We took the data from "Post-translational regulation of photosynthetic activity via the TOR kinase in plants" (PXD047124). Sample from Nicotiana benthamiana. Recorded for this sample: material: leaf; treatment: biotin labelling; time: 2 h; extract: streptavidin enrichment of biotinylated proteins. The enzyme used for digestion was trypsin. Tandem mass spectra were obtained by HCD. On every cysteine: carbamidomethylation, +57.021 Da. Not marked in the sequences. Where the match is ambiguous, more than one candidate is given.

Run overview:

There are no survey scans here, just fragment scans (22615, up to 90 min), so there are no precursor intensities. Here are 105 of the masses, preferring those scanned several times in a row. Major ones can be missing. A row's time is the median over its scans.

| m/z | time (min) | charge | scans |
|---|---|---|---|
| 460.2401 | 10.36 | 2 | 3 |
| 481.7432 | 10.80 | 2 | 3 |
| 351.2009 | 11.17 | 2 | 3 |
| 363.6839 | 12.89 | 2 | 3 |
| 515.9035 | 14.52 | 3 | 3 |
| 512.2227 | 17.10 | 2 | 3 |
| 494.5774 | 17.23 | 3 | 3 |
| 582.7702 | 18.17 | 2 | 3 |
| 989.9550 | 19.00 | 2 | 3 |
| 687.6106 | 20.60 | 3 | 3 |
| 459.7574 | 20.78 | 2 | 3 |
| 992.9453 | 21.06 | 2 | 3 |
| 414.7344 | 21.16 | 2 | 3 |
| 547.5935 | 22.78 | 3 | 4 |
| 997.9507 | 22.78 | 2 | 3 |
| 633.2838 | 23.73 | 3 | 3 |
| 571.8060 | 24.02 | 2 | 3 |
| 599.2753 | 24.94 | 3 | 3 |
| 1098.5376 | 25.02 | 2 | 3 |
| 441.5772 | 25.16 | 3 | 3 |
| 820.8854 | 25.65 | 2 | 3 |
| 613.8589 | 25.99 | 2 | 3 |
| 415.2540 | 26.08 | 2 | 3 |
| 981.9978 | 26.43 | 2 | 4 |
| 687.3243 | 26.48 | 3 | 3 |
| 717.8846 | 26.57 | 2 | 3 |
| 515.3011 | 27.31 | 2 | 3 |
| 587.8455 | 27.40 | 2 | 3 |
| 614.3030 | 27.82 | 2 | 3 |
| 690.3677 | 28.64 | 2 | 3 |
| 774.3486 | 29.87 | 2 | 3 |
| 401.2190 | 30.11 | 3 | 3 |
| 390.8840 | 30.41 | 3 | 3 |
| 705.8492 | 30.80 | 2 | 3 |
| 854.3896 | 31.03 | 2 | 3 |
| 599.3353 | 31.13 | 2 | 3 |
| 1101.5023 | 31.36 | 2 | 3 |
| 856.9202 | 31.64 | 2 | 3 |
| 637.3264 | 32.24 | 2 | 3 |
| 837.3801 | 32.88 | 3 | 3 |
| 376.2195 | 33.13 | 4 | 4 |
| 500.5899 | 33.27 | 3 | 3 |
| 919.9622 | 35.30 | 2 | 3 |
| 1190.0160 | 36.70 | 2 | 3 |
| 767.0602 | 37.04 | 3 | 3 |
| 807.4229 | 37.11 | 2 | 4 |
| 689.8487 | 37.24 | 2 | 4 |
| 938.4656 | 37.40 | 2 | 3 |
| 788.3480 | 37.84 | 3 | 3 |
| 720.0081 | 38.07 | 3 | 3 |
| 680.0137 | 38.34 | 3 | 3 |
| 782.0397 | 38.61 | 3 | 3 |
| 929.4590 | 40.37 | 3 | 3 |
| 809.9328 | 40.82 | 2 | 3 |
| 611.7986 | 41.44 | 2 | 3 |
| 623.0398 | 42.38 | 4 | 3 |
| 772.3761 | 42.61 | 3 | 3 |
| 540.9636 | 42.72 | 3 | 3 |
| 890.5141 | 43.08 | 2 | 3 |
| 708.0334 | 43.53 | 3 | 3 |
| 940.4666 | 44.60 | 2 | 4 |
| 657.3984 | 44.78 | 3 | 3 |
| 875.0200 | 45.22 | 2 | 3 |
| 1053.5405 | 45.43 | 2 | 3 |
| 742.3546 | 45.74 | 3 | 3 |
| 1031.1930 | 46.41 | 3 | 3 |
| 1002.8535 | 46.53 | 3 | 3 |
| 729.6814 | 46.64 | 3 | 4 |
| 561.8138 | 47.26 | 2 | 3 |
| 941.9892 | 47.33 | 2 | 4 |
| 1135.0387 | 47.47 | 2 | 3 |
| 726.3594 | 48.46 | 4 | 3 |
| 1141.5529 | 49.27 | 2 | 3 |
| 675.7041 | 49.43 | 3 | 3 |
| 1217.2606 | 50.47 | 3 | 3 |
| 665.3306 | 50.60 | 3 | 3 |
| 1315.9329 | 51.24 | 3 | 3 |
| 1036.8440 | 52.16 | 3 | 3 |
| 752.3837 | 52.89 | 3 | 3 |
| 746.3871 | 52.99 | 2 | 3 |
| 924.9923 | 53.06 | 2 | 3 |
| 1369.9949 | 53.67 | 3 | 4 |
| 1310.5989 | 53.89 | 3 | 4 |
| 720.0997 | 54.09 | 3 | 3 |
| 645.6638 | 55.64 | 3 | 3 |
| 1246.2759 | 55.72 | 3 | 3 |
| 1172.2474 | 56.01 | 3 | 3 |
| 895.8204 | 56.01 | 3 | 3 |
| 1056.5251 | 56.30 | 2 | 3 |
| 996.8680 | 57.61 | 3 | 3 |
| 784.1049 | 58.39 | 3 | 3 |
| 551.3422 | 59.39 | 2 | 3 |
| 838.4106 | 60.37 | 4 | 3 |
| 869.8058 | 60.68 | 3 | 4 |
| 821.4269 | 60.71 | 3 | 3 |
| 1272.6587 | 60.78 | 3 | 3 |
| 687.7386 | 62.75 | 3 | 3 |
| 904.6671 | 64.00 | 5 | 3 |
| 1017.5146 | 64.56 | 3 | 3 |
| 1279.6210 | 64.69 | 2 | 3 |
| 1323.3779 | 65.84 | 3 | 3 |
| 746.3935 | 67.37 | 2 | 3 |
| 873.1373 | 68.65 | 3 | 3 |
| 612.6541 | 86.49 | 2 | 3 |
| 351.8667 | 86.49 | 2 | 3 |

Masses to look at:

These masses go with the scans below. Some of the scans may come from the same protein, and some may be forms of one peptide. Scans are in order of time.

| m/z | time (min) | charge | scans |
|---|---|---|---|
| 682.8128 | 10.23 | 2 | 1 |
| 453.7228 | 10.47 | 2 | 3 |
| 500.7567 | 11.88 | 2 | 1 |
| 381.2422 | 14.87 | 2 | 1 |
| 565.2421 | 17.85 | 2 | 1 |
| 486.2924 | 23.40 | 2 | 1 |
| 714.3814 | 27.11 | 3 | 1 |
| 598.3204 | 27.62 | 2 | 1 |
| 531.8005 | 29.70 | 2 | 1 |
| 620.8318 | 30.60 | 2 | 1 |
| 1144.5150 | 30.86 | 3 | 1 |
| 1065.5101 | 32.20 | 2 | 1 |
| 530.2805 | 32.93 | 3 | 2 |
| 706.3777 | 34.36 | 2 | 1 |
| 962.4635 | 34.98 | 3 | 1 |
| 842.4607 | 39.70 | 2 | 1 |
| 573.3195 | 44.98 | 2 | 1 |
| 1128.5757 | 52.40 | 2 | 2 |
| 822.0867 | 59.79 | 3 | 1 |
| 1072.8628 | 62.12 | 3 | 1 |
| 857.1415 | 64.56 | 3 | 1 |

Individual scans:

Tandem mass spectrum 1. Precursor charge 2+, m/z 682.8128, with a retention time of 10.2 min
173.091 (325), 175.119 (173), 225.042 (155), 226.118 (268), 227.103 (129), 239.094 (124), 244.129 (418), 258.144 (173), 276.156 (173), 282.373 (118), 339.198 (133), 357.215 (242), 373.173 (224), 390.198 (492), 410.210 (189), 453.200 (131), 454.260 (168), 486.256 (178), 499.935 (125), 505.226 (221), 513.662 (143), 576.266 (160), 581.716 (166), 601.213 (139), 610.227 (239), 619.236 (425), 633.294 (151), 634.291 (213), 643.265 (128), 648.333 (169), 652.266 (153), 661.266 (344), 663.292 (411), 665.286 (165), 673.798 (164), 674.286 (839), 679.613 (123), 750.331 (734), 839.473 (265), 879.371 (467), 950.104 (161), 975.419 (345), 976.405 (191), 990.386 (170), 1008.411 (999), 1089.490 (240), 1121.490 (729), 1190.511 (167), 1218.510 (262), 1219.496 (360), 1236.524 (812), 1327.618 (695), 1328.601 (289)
Candidates, best first:
* KDIEESSADNEK - 99%
From: Endoplasmin homolog (LOC104238753, A0A1U7XKW4, Nicotiana sylvestris)
Fragment matches:
* 226.12 = b2-H2O
* 227.10 = b2-NH3
* 244.13 = b2
* 258.14 = y2-H2O
* 276.16 = y2
* 339.20 = b3-H2O
* 357.22 = b3
* 373.17 = y3-NH3
* 390.20 = y3
* 486.26 = b4
* 505.23 = y4
* 576.27 = y5
* 663.29 = y6
* 750.33 = y7
* 879.37 = y8
* 975.42 = b9
* 1008.41 = y9
* 1121.49 = y10
* 1190.51 = a11
* 1218.51 = b11
* 1219.50 = y11-NH3
* 1236.52 = y11

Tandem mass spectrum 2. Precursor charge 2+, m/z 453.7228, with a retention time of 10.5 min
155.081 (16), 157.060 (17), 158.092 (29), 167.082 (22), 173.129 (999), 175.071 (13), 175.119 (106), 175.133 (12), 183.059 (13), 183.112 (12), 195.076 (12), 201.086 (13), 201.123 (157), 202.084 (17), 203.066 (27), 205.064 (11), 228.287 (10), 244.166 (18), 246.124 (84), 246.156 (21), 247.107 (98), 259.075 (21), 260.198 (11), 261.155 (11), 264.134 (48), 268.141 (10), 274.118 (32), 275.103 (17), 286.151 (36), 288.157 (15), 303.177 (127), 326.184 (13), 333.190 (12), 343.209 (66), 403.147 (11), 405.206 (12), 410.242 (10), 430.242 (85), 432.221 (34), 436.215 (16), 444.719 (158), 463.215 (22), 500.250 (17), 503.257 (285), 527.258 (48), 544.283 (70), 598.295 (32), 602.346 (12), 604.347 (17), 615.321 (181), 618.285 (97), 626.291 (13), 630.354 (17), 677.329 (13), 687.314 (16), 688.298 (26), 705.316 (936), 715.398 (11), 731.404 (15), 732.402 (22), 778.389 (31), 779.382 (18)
Candidates, best first:
* QYANSPAR - 90%
From: RPM1-interacting protein 4 (RIN4, A0A1P8SF00, Nicotiana benthamiana)
Fragment matches:
* 158.09 = y1-NH3
* 175.12 = y1
* 246.16 = y2
* 264.13 = a2
* 274.12 = b2-H2O
* 275.10 = b2-NH3
* 326.18 = y3-NH3
* 343.21 = y3
* 430.24 = y4
* 444.72 = precursor-H2O++
* 527.26 = y5-NH3
* 544.28 = y5
* 598.30 = y6-NH3
* 615.32 = y6
* 778.39 = y7

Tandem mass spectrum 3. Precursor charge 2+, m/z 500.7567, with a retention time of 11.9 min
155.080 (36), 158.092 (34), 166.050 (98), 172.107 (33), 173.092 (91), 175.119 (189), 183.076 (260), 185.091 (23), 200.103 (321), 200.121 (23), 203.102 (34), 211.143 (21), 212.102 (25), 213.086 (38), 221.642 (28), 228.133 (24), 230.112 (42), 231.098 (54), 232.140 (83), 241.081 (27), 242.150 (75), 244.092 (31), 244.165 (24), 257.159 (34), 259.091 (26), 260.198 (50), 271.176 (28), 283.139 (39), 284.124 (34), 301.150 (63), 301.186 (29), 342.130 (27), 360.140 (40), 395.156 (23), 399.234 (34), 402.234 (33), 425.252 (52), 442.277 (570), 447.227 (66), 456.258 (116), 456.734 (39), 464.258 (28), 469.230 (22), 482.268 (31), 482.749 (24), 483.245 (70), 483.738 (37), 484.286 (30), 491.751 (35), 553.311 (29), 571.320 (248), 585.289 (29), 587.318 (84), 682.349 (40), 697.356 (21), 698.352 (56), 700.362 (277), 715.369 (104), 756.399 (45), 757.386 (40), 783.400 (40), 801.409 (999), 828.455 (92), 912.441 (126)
Candidates, best first:
* AQTEEPIGR - 99%
From: a variant or close relative of RPM1-interacting protein 4 (RIN4, A0A1P8SF00, Nicotiana benthamiana)
Fragment matches:
* 158.09 = y1-NH3
* 172.11 = a2
* 175.12 = y1
* 183.08 = b2-NH3
* 200.10 = b2
* 203.10 = TE-CO internal
* 211.14 = PI internal
* 212.10 = QT-H2O internal
* 213.09 = TE-H2O internal
* 221.64 = y4++
* 230.11 = QT internal
* 231.10 = TE internal
* 232.14 = y2
* 241.08 = EE-H2O internal
* 259.09 = EE internal
* 283.14 = b3-H2O
* 284.12 = b3-NH3
* 301.15 = b3
* 342.13 = TEE-H2O internal
* 360.14 = TEE internal
* 425.25 = y4-NH3
* 442.28 = y4
* 469.23 = EEPI internal
* 491.75 = precursor-H2O++
* 553.31 = y5-H2O
* 571.32 = y5
* 682.35 = y6-H2O
* 700.36 = y6
* 783.40 = y7-H2O
* 801.41 = y7
* 912.44 = y8-NH3

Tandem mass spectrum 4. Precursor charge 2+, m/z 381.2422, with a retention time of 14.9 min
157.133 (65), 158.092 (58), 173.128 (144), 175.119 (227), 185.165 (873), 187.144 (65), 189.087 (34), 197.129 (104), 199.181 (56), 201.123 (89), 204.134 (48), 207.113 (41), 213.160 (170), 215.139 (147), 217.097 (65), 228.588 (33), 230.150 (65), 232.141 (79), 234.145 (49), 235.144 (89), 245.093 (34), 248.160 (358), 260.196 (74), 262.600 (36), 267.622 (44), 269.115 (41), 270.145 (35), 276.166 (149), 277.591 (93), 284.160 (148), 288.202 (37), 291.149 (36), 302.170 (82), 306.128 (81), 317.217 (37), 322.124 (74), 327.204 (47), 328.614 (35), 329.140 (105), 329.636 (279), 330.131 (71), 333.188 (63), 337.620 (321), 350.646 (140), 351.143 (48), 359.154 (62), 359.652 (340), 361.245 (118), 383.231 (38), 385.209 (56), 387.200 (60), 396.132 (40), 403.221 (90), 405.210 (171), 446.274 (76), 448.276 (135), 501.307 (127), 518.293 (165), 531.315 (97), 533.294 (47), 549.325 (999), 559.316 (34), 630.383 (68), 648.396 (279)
Candidates, best first:
* LVTSLTK - 90%
From: Coatomer subunit gamma (LOC104246704, A0A1U7YPW1, Nicotiana sylvestris)
Fragment matches:
* 173.13 = VT-CO internal
* 185.17 = a2
* 187.14 = LT-CO internal
* 189.09 = TS internal
* 197.13 = LT-H2O internal
* 201.12 = VT internal
* 213.16 = b2
* 215.14 = LT internal
* 230.15 = y2-H2O
* 248.16 = y2
* 284.16 = TSL-H2O internal
* 302.17 = TSL internal
* 361.25 = y3
* 383.23 = b4-H2O
* 403.22 = TSLT internal
* 448.28 = y4
* 531.32 = y5-H2O
* 549.33 = y5
* 630.38 = y6-H2O
* 648.40 = y6

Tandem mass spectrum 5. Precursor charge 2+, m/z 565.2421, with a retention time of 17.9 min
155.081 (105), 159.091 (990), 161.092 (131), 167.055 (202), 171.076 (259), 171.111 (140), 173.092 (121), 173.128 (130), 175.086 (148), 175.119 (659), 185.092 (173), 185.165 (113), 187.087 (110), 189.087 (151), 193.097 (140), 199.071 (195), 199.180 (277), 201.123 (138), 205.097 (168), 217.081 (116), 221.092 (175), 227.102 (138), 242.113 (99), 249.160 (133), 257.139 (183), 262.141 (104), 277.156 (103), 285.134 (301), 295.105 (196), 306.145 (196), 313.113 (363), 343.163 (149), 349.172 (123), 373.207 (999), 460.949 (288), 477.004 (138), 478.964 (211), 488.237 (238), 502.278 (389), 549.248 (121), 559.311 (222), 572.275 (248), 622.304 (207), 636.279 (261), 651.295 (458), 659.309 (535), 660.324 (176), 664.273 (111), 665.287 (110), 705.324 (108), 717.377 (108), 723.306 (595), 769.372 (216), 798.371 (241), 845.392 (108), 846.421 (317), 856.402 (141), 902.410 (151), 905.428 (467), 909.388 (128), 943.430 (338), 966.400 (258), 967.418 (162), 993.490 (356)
Candidates, best first:
* YGWSANM(ox)ER - 99%
From: Endoplasmin homolog (LOC104238753, A0A1U7XKW4, Nicotiana sylvestris)
Fragment matches:
* 159.09 = immonium W
* 175.12 = y1
* 193.10 = a2
* 221.09 = b2
* 572.28 = y5-CH4SO
* 636.28 = y5
* 659.31 = y6-CH4SO
* 723.31 = y6
* 845.39 = y7-CH4SO
* 902.41 = y8-CH4SO
* 909.39 = y7
* 966.40 = y8
Probably co-isolated: HFEASPLSDK, charge 2, m/z 565.78; its peaks: y2 262.14, b2 285.13, y3 349.17, y5 559.31, y7 717.38, y8 846.42, y9 993.49

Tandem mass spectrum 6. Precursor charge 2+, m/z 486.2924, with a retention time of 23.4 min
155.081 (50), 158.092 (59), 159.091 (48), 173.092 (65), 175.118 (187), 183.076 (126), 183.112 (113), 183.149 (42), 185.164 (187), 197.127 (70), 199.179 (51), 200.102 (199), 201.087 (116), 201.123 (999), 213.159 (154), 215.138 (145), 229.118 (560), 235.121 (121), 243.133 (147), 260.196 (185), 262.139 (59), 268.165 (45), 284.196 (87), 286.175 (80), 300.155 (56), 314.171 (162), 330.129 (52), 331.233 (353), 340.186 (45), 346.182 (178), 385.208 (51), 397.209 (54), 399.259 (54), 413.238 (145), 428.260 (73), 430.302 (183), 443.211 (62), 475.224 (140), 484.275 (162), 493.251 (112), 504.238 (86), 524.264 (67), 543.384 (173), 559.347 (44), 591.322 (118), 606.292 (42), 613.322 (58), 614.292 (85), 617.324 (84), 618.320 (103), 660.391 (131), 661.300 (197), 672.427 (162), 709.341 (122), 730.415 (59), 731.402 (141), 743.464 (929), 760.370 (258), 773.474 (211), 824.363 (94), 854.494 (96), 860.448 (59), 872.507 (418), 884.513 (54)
Candidates, best first:
* VEAELVALK - 99%
From: Calcium-sensing receptor (NbCAS, K7ZLE1, Nicotiana benthamiana)
Fragment matches:
* 173.09 = EA-CO internal
* 183.08 = EA-H2O internal
* 185.16 = LV-CO internal
* 201.09 = EA internal
* 201.12 = a2
* 213.16 = LV internal
* 215.14 = EL-CO internal
* 229.12 = b2
* 243.13 = EL internal
* 260.20 = y2
* 284.20 = LVA internal
* 300.16 = b3
* 314.17 = AEL internal
* 330.13 = EAE internal
* 331.23 = y3
* 413.24 = AELV internal
* 430.30 = y4
* 443.21 = EAEL internal
* 543.38 = y5
* 672.43 = y6
* 743.46 = y7
* 854.49 = y8-H2O
* 872.51 = y8

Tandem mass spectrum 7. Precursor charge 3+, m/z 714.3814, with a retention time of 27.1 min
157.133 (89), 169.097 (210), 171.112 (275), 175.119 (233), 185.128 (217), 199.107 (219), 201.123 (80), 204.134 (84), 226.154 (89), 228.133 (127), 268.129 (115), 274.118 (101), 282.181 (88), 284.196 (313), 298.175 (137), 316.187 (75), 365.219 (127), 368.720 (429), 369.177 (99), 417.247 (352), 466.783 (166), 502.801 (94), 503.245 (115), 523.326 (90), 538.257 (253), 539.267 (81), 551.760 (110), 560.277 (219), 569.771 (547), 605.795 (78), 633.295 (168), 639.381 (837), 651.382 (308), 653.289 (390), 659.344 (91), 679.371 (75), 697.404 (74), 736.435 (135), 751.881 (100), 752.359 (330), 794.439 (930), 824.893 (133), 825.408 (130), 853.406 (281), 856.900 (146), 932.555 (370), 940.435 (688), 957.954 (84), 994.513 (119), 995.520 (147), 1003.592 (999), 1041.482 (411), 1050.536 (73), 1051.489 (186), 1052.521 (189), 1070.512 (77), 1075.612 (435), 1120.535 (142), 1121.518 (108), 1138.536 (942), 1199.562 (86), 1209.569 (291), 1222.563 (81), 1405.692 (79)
Candidates, best first:
* KPTGLAAPPVAPTSTVDAYER - 99%
From: Coatomer subunit gamma (LOC104246704, A0A1U7YPW1, Nicotiana sylvestris)
Fragment matches:
* 157.13 = LA-CO internal
* 169.10 = AP internal
* 171.11 = GL internal
* 175.12 = y1
* 185.13 = LA internal
* 199.11 = PT internal
* 201.12 = TV internal
* 226.15 = b2
* 365.22 = APPV internal
* 368.72 = b8++
* 417.25 = b9++
* 466.78 = b10++
* 538.26 = y4
* 569.77 = y10++
* 639.38 = b7
* 653.29 = y5
* 736.44 = b8
* 751.88 = y14++
* 752.36 = y6
* 853.41 = y7
* 932.56 = b10
* 940.44 = y8
* 1003.59 = b11
* 1041.48 = y9
* 1120.54 = y10-H2O
* 1121.52 = y10-NH3
* 1138.54 = y10
* 1209.57 = y11
* 1405.69 = y13

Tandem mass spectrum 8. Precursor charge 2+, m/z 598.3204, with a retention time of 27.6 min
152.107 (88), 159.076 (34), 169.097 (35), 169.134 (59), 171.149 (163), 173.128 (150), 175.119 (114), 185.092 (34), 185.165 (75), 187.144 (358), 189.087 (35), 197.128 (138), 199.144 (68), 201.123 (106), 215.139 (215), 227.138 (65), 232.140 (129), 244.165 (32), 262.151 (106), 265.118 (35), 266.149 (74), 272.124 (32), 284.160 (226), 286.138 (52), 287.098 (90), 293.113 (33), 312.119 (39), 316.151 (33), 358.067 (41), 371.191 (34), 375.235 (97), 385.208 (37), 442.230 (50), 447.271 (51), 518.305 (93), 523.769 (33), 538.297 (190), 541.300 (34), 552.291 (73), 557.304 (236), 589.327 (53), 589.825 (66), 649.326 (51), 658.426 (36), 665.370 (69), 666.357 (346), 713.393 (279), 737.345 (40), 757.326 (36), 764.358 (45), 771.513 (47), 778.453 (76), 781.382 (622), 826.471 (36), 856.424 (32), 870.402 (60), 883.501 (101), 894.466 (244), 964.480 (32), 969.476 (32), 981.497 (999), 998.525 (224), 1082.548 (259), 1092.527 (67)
Candidates, best first:
* LTSLDQYISR - 99%
From: Endoplasmin homolog (LOC104238753, A0A1U7XKW4, Nicotiana sylvestris)
Fragment matches:
* 173.13 = SL-CO internal
* 175.12 = y1
* 187.14 = a2
* 189.09 = TS internal
* 197.13 = b2-H2O
* 201.12 = SL internal
* 215.14 = b2
* 262.15 = y2
* 284.16 = b3-H2O
* 316.15 = SLD internal
* 375.24 = y3
* 538.30 = y4
* 649.33 = y5-NH3
* 666.36 = y5
* 764.36 = y6-NH3
* 781.38 = y6
* 894.47 = y7
* 964.48 = y8-NH3
* 981.50 = y8
* 1082.55 = y9
Probably co-isolated: VVDGLGVPIDGR, charge 2, m/z 598.84; its peaks: b2 199.14, y2 232.14, b4 371.19, b6 541.30, y5 557.30, y7 713.39, y9 883.50, y10 998.53

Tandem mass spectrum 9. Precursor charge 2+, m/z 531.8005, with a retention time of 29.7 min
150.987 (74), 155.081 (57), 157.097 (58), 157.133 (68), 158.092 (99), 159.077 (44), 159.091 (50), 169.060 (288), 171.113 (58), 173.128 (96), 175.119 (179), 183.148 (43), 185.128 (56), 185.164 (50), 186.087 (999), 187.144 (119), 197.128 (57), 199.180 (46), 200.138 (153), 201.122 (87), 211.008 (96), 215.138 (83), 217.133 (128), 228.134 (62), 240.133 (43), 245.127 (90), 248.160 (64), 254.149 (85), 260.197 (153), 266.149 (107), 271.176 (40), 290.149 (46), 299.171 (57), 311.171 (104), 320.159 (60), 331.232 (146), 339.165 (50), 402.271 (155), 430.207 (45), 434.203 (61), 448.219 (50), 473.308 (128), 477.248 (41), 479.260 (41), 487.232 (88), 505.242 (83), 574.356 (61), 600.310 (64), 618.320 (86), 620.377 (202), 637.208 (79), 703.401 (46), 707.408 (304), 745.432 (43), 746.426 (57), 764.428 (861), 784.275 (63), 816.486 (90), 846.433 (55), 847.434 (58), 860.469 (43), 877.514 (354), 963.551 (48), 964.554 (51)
Candidates, best first:
* ANLGSFAAALK - 99%
From: Methyltransferase (LOC104216612, A0A1U7VRK9, Nicotiana sylvestris)
Fragment matches:
* 157.13 = AL-CO internal
* 158.09 = a2
* 169.06 = b2-NH3
* 171.11 = LG internal
* 185.13 = AL internal
* 186.09 = b2
* 200.14 = NL-CO internal
* 228.13 = NL internal
* 260.20 = y2
* 271.18 = a3
* 290.15 = FAA internal
* 299.17 = b3
* 331.23 = y3
* 339.17 = b4-NH3
* 402.27 = y4
* 473.31 = y5
* 620.38 = y6
* 707.41 = y7
* 746.43 = y8-H2O
* 764.43 = y8
* 877.51 = y9

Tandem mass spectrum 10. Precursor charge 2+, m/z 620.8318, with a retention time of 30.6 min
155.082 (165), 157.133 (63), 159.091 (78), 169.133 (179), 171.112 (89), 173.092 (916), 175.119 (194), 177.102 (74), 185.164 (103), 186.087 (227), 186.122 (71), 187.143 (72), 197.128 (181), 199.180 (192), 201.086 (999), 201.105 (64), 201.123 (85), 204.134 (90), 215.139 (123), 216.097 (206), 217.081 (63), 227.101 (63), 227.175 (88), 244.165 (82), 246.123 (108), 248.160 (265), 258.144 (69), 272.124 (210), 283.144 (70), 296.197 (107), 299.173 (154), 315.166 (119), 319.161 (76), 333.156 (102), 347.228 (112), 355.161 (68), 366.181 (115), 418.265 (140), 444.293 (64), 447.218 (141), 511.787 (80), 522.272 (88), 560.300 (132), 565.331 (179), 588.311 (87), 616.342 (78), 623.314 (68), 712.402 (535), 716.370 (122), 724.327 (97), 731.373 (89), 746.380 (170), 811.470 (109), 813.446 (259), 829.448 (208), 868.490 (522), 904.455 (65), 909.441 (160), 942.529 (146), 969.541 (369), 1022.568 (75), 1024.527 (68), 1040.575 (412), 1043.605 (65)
Candidates, best first:
* AEATGVFFAVTK - 99%
From: Coatomer subunit gamma (LOC104246704, A0A1U7YPW1, Nicotiana sylvestris)
Fragment matches:
* 171.11 = AV internal
* 173.09 = a2
* 201.09 = b2
* 201.12 = VT internal
* 248.16 = y2
* 258.14 = TGV internal
* 272.12 = b3
* 347.23 = y3
* 355.16 = b4-H2O
* 366.18 = FFA internal
* 418.27 = y4
* 511.79 = y10-H2O++
* 565.33 = y5
* 712.40 = y6
* 811.47 = y7
* 868.49 = y8
* 969.54 = y9
* 1022.57 = y10-H2O
* 1040.58 = y10
Probably co-isolated: FGQYWIQDGK, charge 2, m/z 621.30; its peaks: y2 204.13, y3 319.16, b3 333.16, y4 447.22, y5 560.30, y6 746.38, y7 909.44

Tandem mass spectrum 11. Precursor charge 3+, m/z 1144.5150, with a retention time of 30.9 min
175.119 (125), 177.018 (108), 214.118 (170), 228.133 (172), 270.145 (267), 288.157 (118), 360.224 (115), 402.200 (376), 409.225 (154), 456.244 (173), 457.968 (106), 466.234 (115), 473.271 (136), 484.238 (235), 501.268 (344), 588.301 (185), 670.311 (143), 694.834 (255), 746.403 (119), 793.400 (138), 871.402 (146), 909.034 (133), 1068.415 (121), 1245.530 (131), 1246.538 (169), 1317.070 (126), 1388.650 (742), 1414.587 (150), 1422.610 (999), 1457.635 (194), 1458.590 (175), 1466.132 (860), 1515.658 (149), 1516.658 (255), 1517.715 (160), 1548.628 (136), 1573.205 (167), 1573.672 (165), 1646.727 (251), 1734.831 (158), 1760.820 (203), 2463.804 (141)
Candidates, best first: no reliable match

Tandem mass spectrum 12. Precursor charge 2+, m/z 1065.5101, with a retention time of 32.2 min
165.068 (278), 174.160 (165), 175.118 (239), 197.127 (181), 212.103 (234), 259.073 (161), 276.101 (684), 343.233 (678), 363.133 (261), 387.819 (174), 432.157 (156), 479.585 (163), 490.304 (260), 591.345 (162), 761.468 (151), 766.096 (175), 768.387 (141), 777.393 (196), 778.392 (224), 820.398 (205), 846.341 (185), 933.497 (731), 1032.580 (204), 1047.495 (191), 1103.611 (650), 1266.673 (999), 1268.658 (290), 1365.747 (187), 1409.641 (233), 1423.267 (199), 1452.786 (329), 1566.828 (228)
Candidates, best first:
* M(ox)QSSNNSVYAVGDVATFPVK - 99%
From: monodehydroascorbate reductase (NADH) (LOC104218023, A0A1U7VK36, Nicotiana sylvestris)
Fragment matches:
* 197.13 = PV internal
* 212.10 = b2-CH4SO
* 259.07 = b2-NH3
* 276.10 = b2
* 343.23 = y3
* 363.13 = b3
* 432.16 = b4-H2O
* 490.30 = y4
* 591.35 = y5
* 761.47 = y7
* 846.34 = b8-H2O
* 933.50 = y9
* 1032.58 = y10
* 1103.61 = y11
* 1266.67 = y12
* 1365.75 = y13
* 1452.79 = y14
* 1566.83 = y15

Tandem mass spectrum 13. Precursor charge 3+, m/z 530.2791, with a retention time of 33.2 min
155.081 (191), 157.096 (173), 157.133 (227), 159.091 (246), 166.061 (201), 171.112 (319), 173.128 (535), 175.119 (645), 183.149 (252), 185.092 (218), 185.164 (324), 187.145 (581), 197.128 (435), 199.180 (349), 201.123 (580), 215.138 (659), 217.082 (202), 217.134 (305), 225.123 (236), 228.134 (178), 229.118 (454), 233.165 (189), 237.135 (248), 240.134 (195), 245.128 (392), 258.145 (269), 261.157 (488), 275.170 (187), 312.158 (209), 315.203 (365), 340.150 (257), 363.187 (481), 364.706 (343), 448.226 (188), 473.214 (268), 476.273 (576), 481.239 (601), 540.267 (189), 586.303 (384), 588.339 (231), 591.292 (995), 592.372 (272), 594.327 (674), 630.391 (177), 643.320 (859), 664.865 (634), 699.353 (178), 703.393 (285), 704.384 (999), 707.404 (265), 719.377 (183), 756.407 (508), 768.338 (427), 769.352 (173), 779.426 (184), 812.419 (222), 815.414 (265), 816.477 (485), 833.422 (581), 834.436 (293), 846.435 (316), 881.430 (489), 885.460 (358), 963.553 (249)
Candidates, best first:
* YTHALGLELDLSEK - 99%
From: Glutaredoxin-dependent peroxiredoxin (R9W2E1, Nicotiana benthamiana)
Fragment matches:
* 258.15 = y2-H2O
* 363.19 = y3
* 473.21 = b4
* 476.27 = y4
* 586.30 = b5
* 591.29 = y5
* 594.33 = y11++
* 643.32 = b6
* 704.38 = y6
* 756.41 = b7
* 815.41 = y7-H2O
* 833.42 = y7
* 885.46 = b8

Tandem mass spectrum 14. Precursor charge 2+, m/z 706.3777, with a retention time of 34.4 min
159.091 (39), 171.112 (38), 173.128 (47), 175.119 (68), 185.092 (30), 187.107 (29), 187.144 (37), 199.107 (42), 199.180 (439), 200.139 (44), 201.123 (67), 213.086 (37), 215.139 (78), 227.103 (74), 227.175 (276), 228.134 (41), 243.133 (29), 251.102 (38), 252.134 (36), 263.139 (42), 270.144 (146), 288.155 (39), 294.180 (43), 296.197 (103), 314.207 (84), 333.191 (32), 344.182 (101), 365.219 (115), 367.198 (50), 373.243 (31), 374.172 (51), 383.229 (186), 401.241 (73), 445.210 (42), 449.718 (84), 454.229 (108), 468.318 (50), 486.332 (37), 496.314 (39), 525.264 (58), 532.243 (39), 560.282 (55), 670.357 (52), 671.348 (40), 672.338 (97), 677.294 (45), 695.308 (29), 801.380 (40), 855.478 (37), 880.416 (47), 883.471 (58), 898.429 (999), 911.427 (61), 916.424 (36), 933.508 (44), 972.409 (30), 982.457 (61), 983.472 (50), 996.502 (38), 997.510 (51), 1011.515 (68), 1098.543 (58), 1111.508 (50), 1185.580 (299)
Candidates, best first:
* LLSSIPEFASYGK - 99%
From: Coatomer subunit gamma (LOC104246704, A0A1U7YPW1, Nicotiana sylvestris)
Fragment matches:
* 173.13 = LS-CO internal
* 187.11 = y2-NH3
* 199.11 = PE-CO internal
* 199.18 = a2
* 201.12 = LS internal
* 227.10 = PE internal
* 227.18 = b2
* 251.10 = SY internal
* 270.14 = LSS-H2O internal
* 288.16 = LSS internal
* 296.20 = b3-H2O
* 314.21 = b3
* 367.20 = y3
* 373.24 = a4
* 374.17 = PEF internal
* 383.23 = b4-H2O
* 401.24 = b4
* 445.21 = PEFA internal
* 449.72 = y8++
* 454.23 = y4
* 496.31 = b5-H2O
* 525.26 = y5
* 532.24 = PEFAS internal
* 672.34 = y6
* 801.38 = y7
* 880.42 = y8-H2O
* 898.43 = y8
* 1011.52 = y9
* 1098.54 = y10
* 1185.58 = y11

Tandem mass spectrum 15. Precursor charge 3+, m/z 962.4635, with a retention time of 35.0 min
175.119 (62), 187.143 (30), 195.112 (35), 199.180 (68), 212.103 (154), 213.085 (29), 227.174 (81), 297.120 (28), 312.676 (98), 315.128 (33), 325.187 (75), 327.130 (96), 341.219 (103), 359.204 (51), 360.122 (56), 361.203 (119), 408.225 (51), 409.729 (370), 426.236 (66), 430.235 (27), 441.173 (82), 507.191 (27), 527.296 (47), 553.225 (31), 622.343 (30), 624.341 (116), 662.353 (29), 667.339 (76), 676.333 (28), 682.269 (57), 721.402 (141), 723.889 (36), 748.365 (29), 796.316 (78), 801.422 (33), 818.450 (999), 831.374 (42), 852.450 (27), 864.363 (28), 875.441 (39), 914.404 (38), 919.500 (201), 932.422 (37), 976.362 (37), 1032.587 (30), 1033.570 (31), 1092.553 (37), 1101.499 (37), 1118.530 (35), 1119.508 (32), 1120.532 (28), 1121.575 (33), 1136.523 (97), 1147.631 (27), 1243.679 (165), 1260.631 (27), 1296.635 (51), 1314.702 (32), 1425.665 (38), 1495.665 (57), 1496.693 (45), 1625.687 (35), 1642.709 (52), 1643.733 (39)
Candidates, best first:
* IINPNDPEENPDM(ox)FPNLTPPPPAPSR - 99%
From: a variant or close relative of RPM1-interacting protein 4 (RIN4, A0A1P8SF00, Nicotiana benthamiana)
Fragment matches:
* 175.12 = y1
* 195.11 = PP internal
* 199.18 = a2
* 212.10 = NP internal
* 213.09 = DP internal
* 227.17 = b2
* 312.68 = y6++
* 325.19 = INP internal
* 327.13 = PND internal
* 341.22 = b3
* 359.20 = y3
* 360.12 = PDM(ox) internal
* 361.20 = y7++
* 409.73 = y8++
* 426.24 = PNLT internal
* 430.24 = y4
* 441.17 = NPND internal
* 507.19 = PDM(ox)F internal
* 527.30 = y5
* 553.23 = PNDPE internal
* 622.34 = y12++
* 624.34 = y6
* 667.34 = b6
* 682.27 = PNDPEE internal
* 721.40 = y7
* 801.42 = y8-NH3
* 818.45 = y8
* 875.44 = y16++
* 919.50 = y9
* 1032.59 = y10
* 1101.50 = y20-NH3++
* 1119.51 = b10-NH3
* 1136.52 = b10
* 1243.68 = y12
* 1625.69 = b14-NH3
* 1642.71 = b14

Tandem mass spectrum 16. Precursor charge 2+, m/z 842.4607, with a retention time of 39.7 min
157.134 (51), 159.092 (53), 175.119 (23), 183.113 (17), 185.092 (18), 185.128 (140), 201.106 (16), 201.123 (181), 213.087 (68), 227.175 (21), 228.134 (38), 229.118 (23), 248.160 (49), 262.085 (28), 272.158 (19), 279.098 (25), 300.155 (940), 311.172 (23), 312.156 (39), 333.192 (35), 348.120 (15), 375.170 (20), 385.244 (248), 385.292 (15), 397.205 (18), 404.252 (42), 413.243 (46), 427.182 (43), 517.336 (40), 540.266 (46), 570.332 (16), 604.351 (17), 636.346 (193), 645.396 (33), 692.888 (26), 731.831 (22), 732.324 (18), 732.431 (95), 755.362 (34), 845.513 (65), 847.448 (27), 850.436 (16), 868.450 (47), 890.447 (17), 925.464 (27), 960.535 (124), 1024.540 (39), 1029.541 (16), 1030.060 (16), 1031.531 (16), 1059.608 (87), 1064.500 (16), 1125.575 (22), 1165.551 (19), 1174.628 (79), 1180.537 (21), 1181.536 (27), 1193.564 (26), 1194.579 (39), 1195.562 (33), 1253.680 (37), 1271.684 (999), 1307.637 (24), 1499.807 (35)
Candidates, best first:
* IADIPDVDLSQLGVTK - 99%
From: phosphoglucomutase (alpha-D-glucose-1,6-bisphosphate-dependent) (LOC104232687, A0A1U7X081, Nicotiana sylvestris)
Fragment matches:
* 157.13 = a2
* 183.11 = LS-H2O internal
* 185.09 = PD-CO internal
* 185.13 = b2
* 201.12 = LS internal
* 213.09 = PD internal
* 229.12 = DI internal
* 248.16 = y2
* 272.16 = a3
* 300.16 = b3
* 312.16 = PDV internal
* 385.24 = a4
* 404.25 = y4
* 413.24 = b4
* 427.18 = PDVD internal
* 517.34 = y5
* 540.27 = PDVDL internal
* 636.35 = y12++
* 645.40 = y6
* 692.89 = y13++
* 732.43 = y7
* 845.51 = y8
* 960.54 = y9
* 1059.61 = y10
* 1174.63 = y11
* 1253.68 = y12-H2O
* 1271.68 = y12
* 1499.81 = y14

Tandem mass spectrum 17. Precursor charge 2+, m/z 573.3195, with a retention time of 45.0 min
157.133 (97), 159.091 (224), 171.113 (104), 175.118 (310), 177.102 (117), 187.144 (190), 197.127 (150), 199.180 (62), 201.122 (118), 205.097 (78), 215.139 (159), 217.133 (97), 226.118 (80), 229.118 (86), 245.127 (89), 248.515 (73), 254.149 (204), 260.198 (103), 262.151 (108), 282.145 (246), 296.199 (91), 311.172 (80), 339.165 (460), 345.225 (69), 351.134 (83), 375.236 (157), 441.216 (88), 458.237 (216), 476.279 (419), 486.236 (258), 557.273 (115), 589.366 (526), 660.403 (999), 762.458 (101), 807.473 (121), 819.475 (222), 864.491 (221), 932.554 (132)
Candidates, best first:
* (pyro)-QGLGFALTLSR - 99%
From: monodehydroascorbate reductase (NADH) (LOC104218023, A0A1U7VK36, Nicotiana sylvestris)
Fragment matches:
* 171.11 = GL internal
* 175.12 = y1
* 177.10 = GF-CO internal
* 187.14 = LT-CO internal
* 197.13 = LT-H2O internal
* 201.12 = LS internal
* 205.10 = GF internal
* 215.14 = LT internal
* 245.13 = y2-NH3
* 254.15 = a3
* 262.15 = y2
* 282.15 = b3
* 311.17 = a4
* 339.17 = b4
* 375.24 = y3
* 458.24 = a5
* 476.28 = y4
* 486.24 = b5
* 557.27 = b6
* 589.37 = y5
* 660.40 = y6
* 807.47 = y7
* 864.49 = y8

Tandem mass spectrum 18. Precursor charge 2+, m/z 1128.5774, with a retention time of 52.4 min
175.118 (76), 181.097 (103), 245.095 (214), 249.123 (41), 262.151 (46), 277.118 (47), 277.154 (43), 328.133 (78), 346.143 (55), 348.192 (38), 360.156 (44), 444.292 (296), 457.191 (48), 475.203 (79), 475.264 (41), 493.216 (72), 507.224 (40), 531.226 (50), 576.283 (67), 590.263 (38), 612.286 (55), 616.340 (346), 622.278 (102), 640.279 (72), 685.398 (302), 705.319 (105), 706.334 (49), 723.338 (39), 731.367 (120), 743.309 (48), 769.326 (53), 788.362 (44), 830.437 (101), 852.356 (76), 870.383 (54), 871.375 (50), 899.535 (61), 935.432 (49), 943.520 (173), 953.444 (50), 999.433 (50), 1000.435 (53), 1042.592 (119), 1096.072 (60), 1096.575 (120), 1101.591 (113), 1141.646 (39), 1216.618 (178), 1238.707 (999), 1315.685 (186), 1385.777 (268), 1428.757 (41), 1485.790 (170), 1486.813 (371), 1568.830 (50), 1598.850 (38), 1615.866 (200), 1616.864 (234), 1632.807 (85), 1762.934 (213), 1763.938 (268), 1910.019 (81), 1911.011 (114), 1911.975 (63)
Candidates, best first:
* YLSFLM(ox)GLVDSDTLPLNVSR - 99%
From: Endoplasmin homolog (LOC104238753, A0A1U7XKW4, Nicotiana sylvestris)
Fragment matches:
* 175.12 = y1
* 262.15 = y2
* 277.15 = b2
* 475.26 = y4
* 685.40 = y6
* 899.54 = y8
* 1101.59 = y10
* 1216.62 = y11
* 1315.69 = y12
* 1428.76 = y13
* 1485.79 = y14
* 1568.83 = y15-CH4SO
Probably co-isolated: M(ox)PTFFETFPVVLVDGDGIVR, charge 2, m/z 1128.08; its peaks: b2 245.10, b3 346.14, y4 444.29, y6 616.34, b5 640.28, y7 731.37, b6 769.33, y8 830.44, y9 943.52, y10 1042.59, y12 1238.71, y13 1385.78, y15 1615.87, y16 1762.93

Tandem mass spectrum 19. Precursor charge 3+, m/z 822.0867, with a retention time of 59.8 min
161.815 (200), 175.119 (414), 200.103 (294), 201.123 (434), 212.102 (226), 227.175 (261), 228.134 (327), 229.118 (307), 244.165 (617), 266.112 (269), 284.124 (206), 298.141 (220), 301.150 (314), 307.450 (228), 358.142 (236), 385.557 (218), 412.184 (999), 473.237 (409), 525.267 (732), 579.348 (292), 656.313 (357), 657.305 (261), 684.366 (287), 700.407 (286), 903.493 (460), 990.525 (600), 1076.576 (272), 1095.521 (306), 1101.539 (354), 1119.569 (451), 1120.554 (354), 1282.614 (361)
Candidates, best first:
* (pyro)-QTAQLMYQTALLESGFLLNDPK - 90%
From: Endoplasmin homolog (LOC104238753, A0A1U7XKW4, Nicotiana sylvestris)
Fragment matches:
* 200.10 = AQ internal
* 227.18 = LL internal
* 228.13 = LN internal
* 244.17 = y2
* 266.11 = b3-H2O
* 284.12 = b3
* 301.15 = TAQ internal
* 412.18 = b4
* 473.24 = y4
* 525.27 = b5
* 656.31 = b6
* 903.49 = y8
* 990.53 = y9
* 1119.57 = y10

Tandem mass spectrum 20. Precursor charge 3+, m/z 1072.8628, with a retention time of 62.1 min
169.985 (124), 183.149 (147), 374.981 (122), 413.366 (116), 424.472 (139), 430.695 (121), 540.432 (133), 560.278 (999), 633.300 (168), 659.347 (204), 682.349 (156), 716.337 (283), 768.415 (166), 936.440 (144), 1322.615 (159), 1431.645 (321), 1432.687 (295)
Candidates, best first:
* ESLAEAVNTVIDLLGMQPCEGTEVVPSNSR via the M+1 peak - 50%
* ESLTEAVNAVINLLGMQPCEGTEVVPSNSR via the M+2 peak - 5%
Different peptides fit this precursor.
Fragment matches (first sequence):
* 560.28 = y5
* 659.35 = y6
* 682.35 = b7-H2O
* 716.34 = y13++
* 1431.65 = y13

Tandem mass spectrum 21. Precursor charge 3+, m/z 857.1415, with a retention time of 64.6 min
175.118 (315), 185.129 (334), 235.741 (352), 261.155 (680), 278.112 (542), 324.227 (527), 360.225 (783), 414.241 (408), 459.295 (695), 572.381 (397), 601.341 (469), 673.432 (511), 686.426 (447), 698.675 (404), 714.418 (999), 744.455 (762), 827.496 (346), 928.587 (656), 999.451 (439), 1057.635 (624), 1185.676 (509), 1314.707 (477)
Candidates, best first:
* GGYPILIIAEDIEQEALATLVVNK - 99%
From: RuBisCO large subunit-binding protein subunit beta, chloroplastic-like (LOC104240245, A0A1U7XUK7, Nicotiana sylvestris)
Fragment matches:
* 185.13 = IA internal
* 261.16 = y2
* 278.11 = b3
* 324.23 = PIL internal
* 360.23 = y3
* 459.30 = y4
* 572.38 = y5
* 601.34 = b6
* 673.43 = y6
* 686.43 = a7
* 714.42 = b7
* 744.46 = y7
* 827.50 = b8
* 928.59 = y9
* 1057.64 = y10
* 1185.68 = y11
* 1314.71 = y12

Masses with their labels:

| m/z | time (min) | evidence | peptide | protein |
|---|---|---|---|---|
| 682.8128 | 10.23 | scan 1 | KDIEESSADNEK | Endoplasmin homolog (A0A1U7XKW4) |
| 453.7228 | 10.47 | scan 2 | QYANSPAR | RIN4 |
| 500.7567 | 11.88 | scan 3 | AQTEEPIGR | a variant or close relative of RIN4 |
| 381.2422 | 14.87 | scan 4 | LVTSLTK | Coatomer subunit gamma (A0A1U7YPW1) |
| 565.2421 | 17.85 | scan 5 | YGWSANM(ox)ER | Endoplasmin homolog (A0A1U7XKW4) |
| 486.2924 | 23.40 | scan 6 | VEAELVALK | NbCAS |
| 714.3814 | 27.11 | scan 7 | KPTGLAAPPVAPTSTVDAYER | Coatomer subunit gamma (A0A1U7YPW1) |
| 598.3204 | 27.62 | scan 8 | LTSLDQYISR | Endoplasmin homolog (A0A1U7XKW4) |
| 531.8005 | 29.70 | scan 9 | ANLGSFAAALK | Methyltransferase (A0A1U7VRK9) |
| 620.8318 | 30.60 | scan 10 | AEATGVFFAVTK | Coatomer subunit gamma (A0A1U7YPW1) |
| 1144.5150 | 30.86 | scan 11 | unknown | - |
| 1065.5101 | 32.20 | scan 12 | M(ox)QSSNNSVYAVGDVATFPVK | monodehydroascorbate reductase (NADH) (A0A1U7VK36) |
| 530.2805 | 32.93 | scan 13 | YTHALGLELDLSEK | Glutaredoxin-dependent peroxiredoxin (R9W2E1) |
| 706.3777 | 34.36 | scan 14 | LLSSIPEFASYGK | Coatomer subunit gamma (A0A1U7YPW1) |
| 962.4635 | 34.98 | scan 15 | IINPNDPEENPDM(ox)FPNLTPPPPAPSR | a variant or close relative of RIN4 |
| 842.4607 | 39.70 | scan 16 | IADIPDVDLSQLGVTK | phosphoglucomutase (alpha-D-glucose-1,6-bisphosphate-dependent) (A0A1U7X081) |
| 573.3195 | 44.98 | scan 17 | (pyro)-QGLGFALTLSR | monodehydroascorbate reductase (NADH) (A0A1U7VK36) |
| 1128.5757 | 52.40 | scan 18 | YLSFLM(ox)GLVDSDTLPLNVSR | Endoplasmin homolog (A0A1U7XKW4) |
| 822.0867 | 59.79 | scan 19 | (pyro)-QTAQLMYQTALLESGFLLNDPK | Endoplasmin homolog (A0A1U7XKW4) |
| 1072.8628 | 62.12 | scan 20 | ESLAEAVNTVIDLLGMQPCEGTEVVPSNSR via the M+1 peak (uncertain) | - |
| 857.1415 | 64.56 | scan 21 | GGYPILIIAEDIEQEALATLVVNK | RuBisCO large subunit-binding protein subunit beta, chloroplastic-like (A0A1U7XUK7) |

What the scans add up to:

- Scans 1, 5, 8, 18 and 19: 5 peptides of Endoplasmin homolog (LOC104238753, A0A1U7XKW4, Nicotiana sylvestris). These scans cover residues 439-458, 499-510, 554-563, 681-689 and 738-759 of its 811 residues.
- Scans 2, 3 and 15: 3 peptides of RPM1-interacting protein 4 (RIN4, A0A1P8SF00, Nicotiana benthamiana) or of its close relatives.
- Scans 4, 7, 10 and 14: 4 peptides of Coatomer subunit gamma (LOC104246704, A0A1U7YPW1, Nicotiana sylvestris). These scans cover residues 66-77, 216-222 and 604-637 of its 886 residues.
- Scans 12 and 17: 2 peptides of monodehydroascorbate reductase (NADH) (LOC104218023, A0A1U7VK36, Nicotiana sylvestris). These scans cover residues 284-303 and 418-428 of its 482 residues.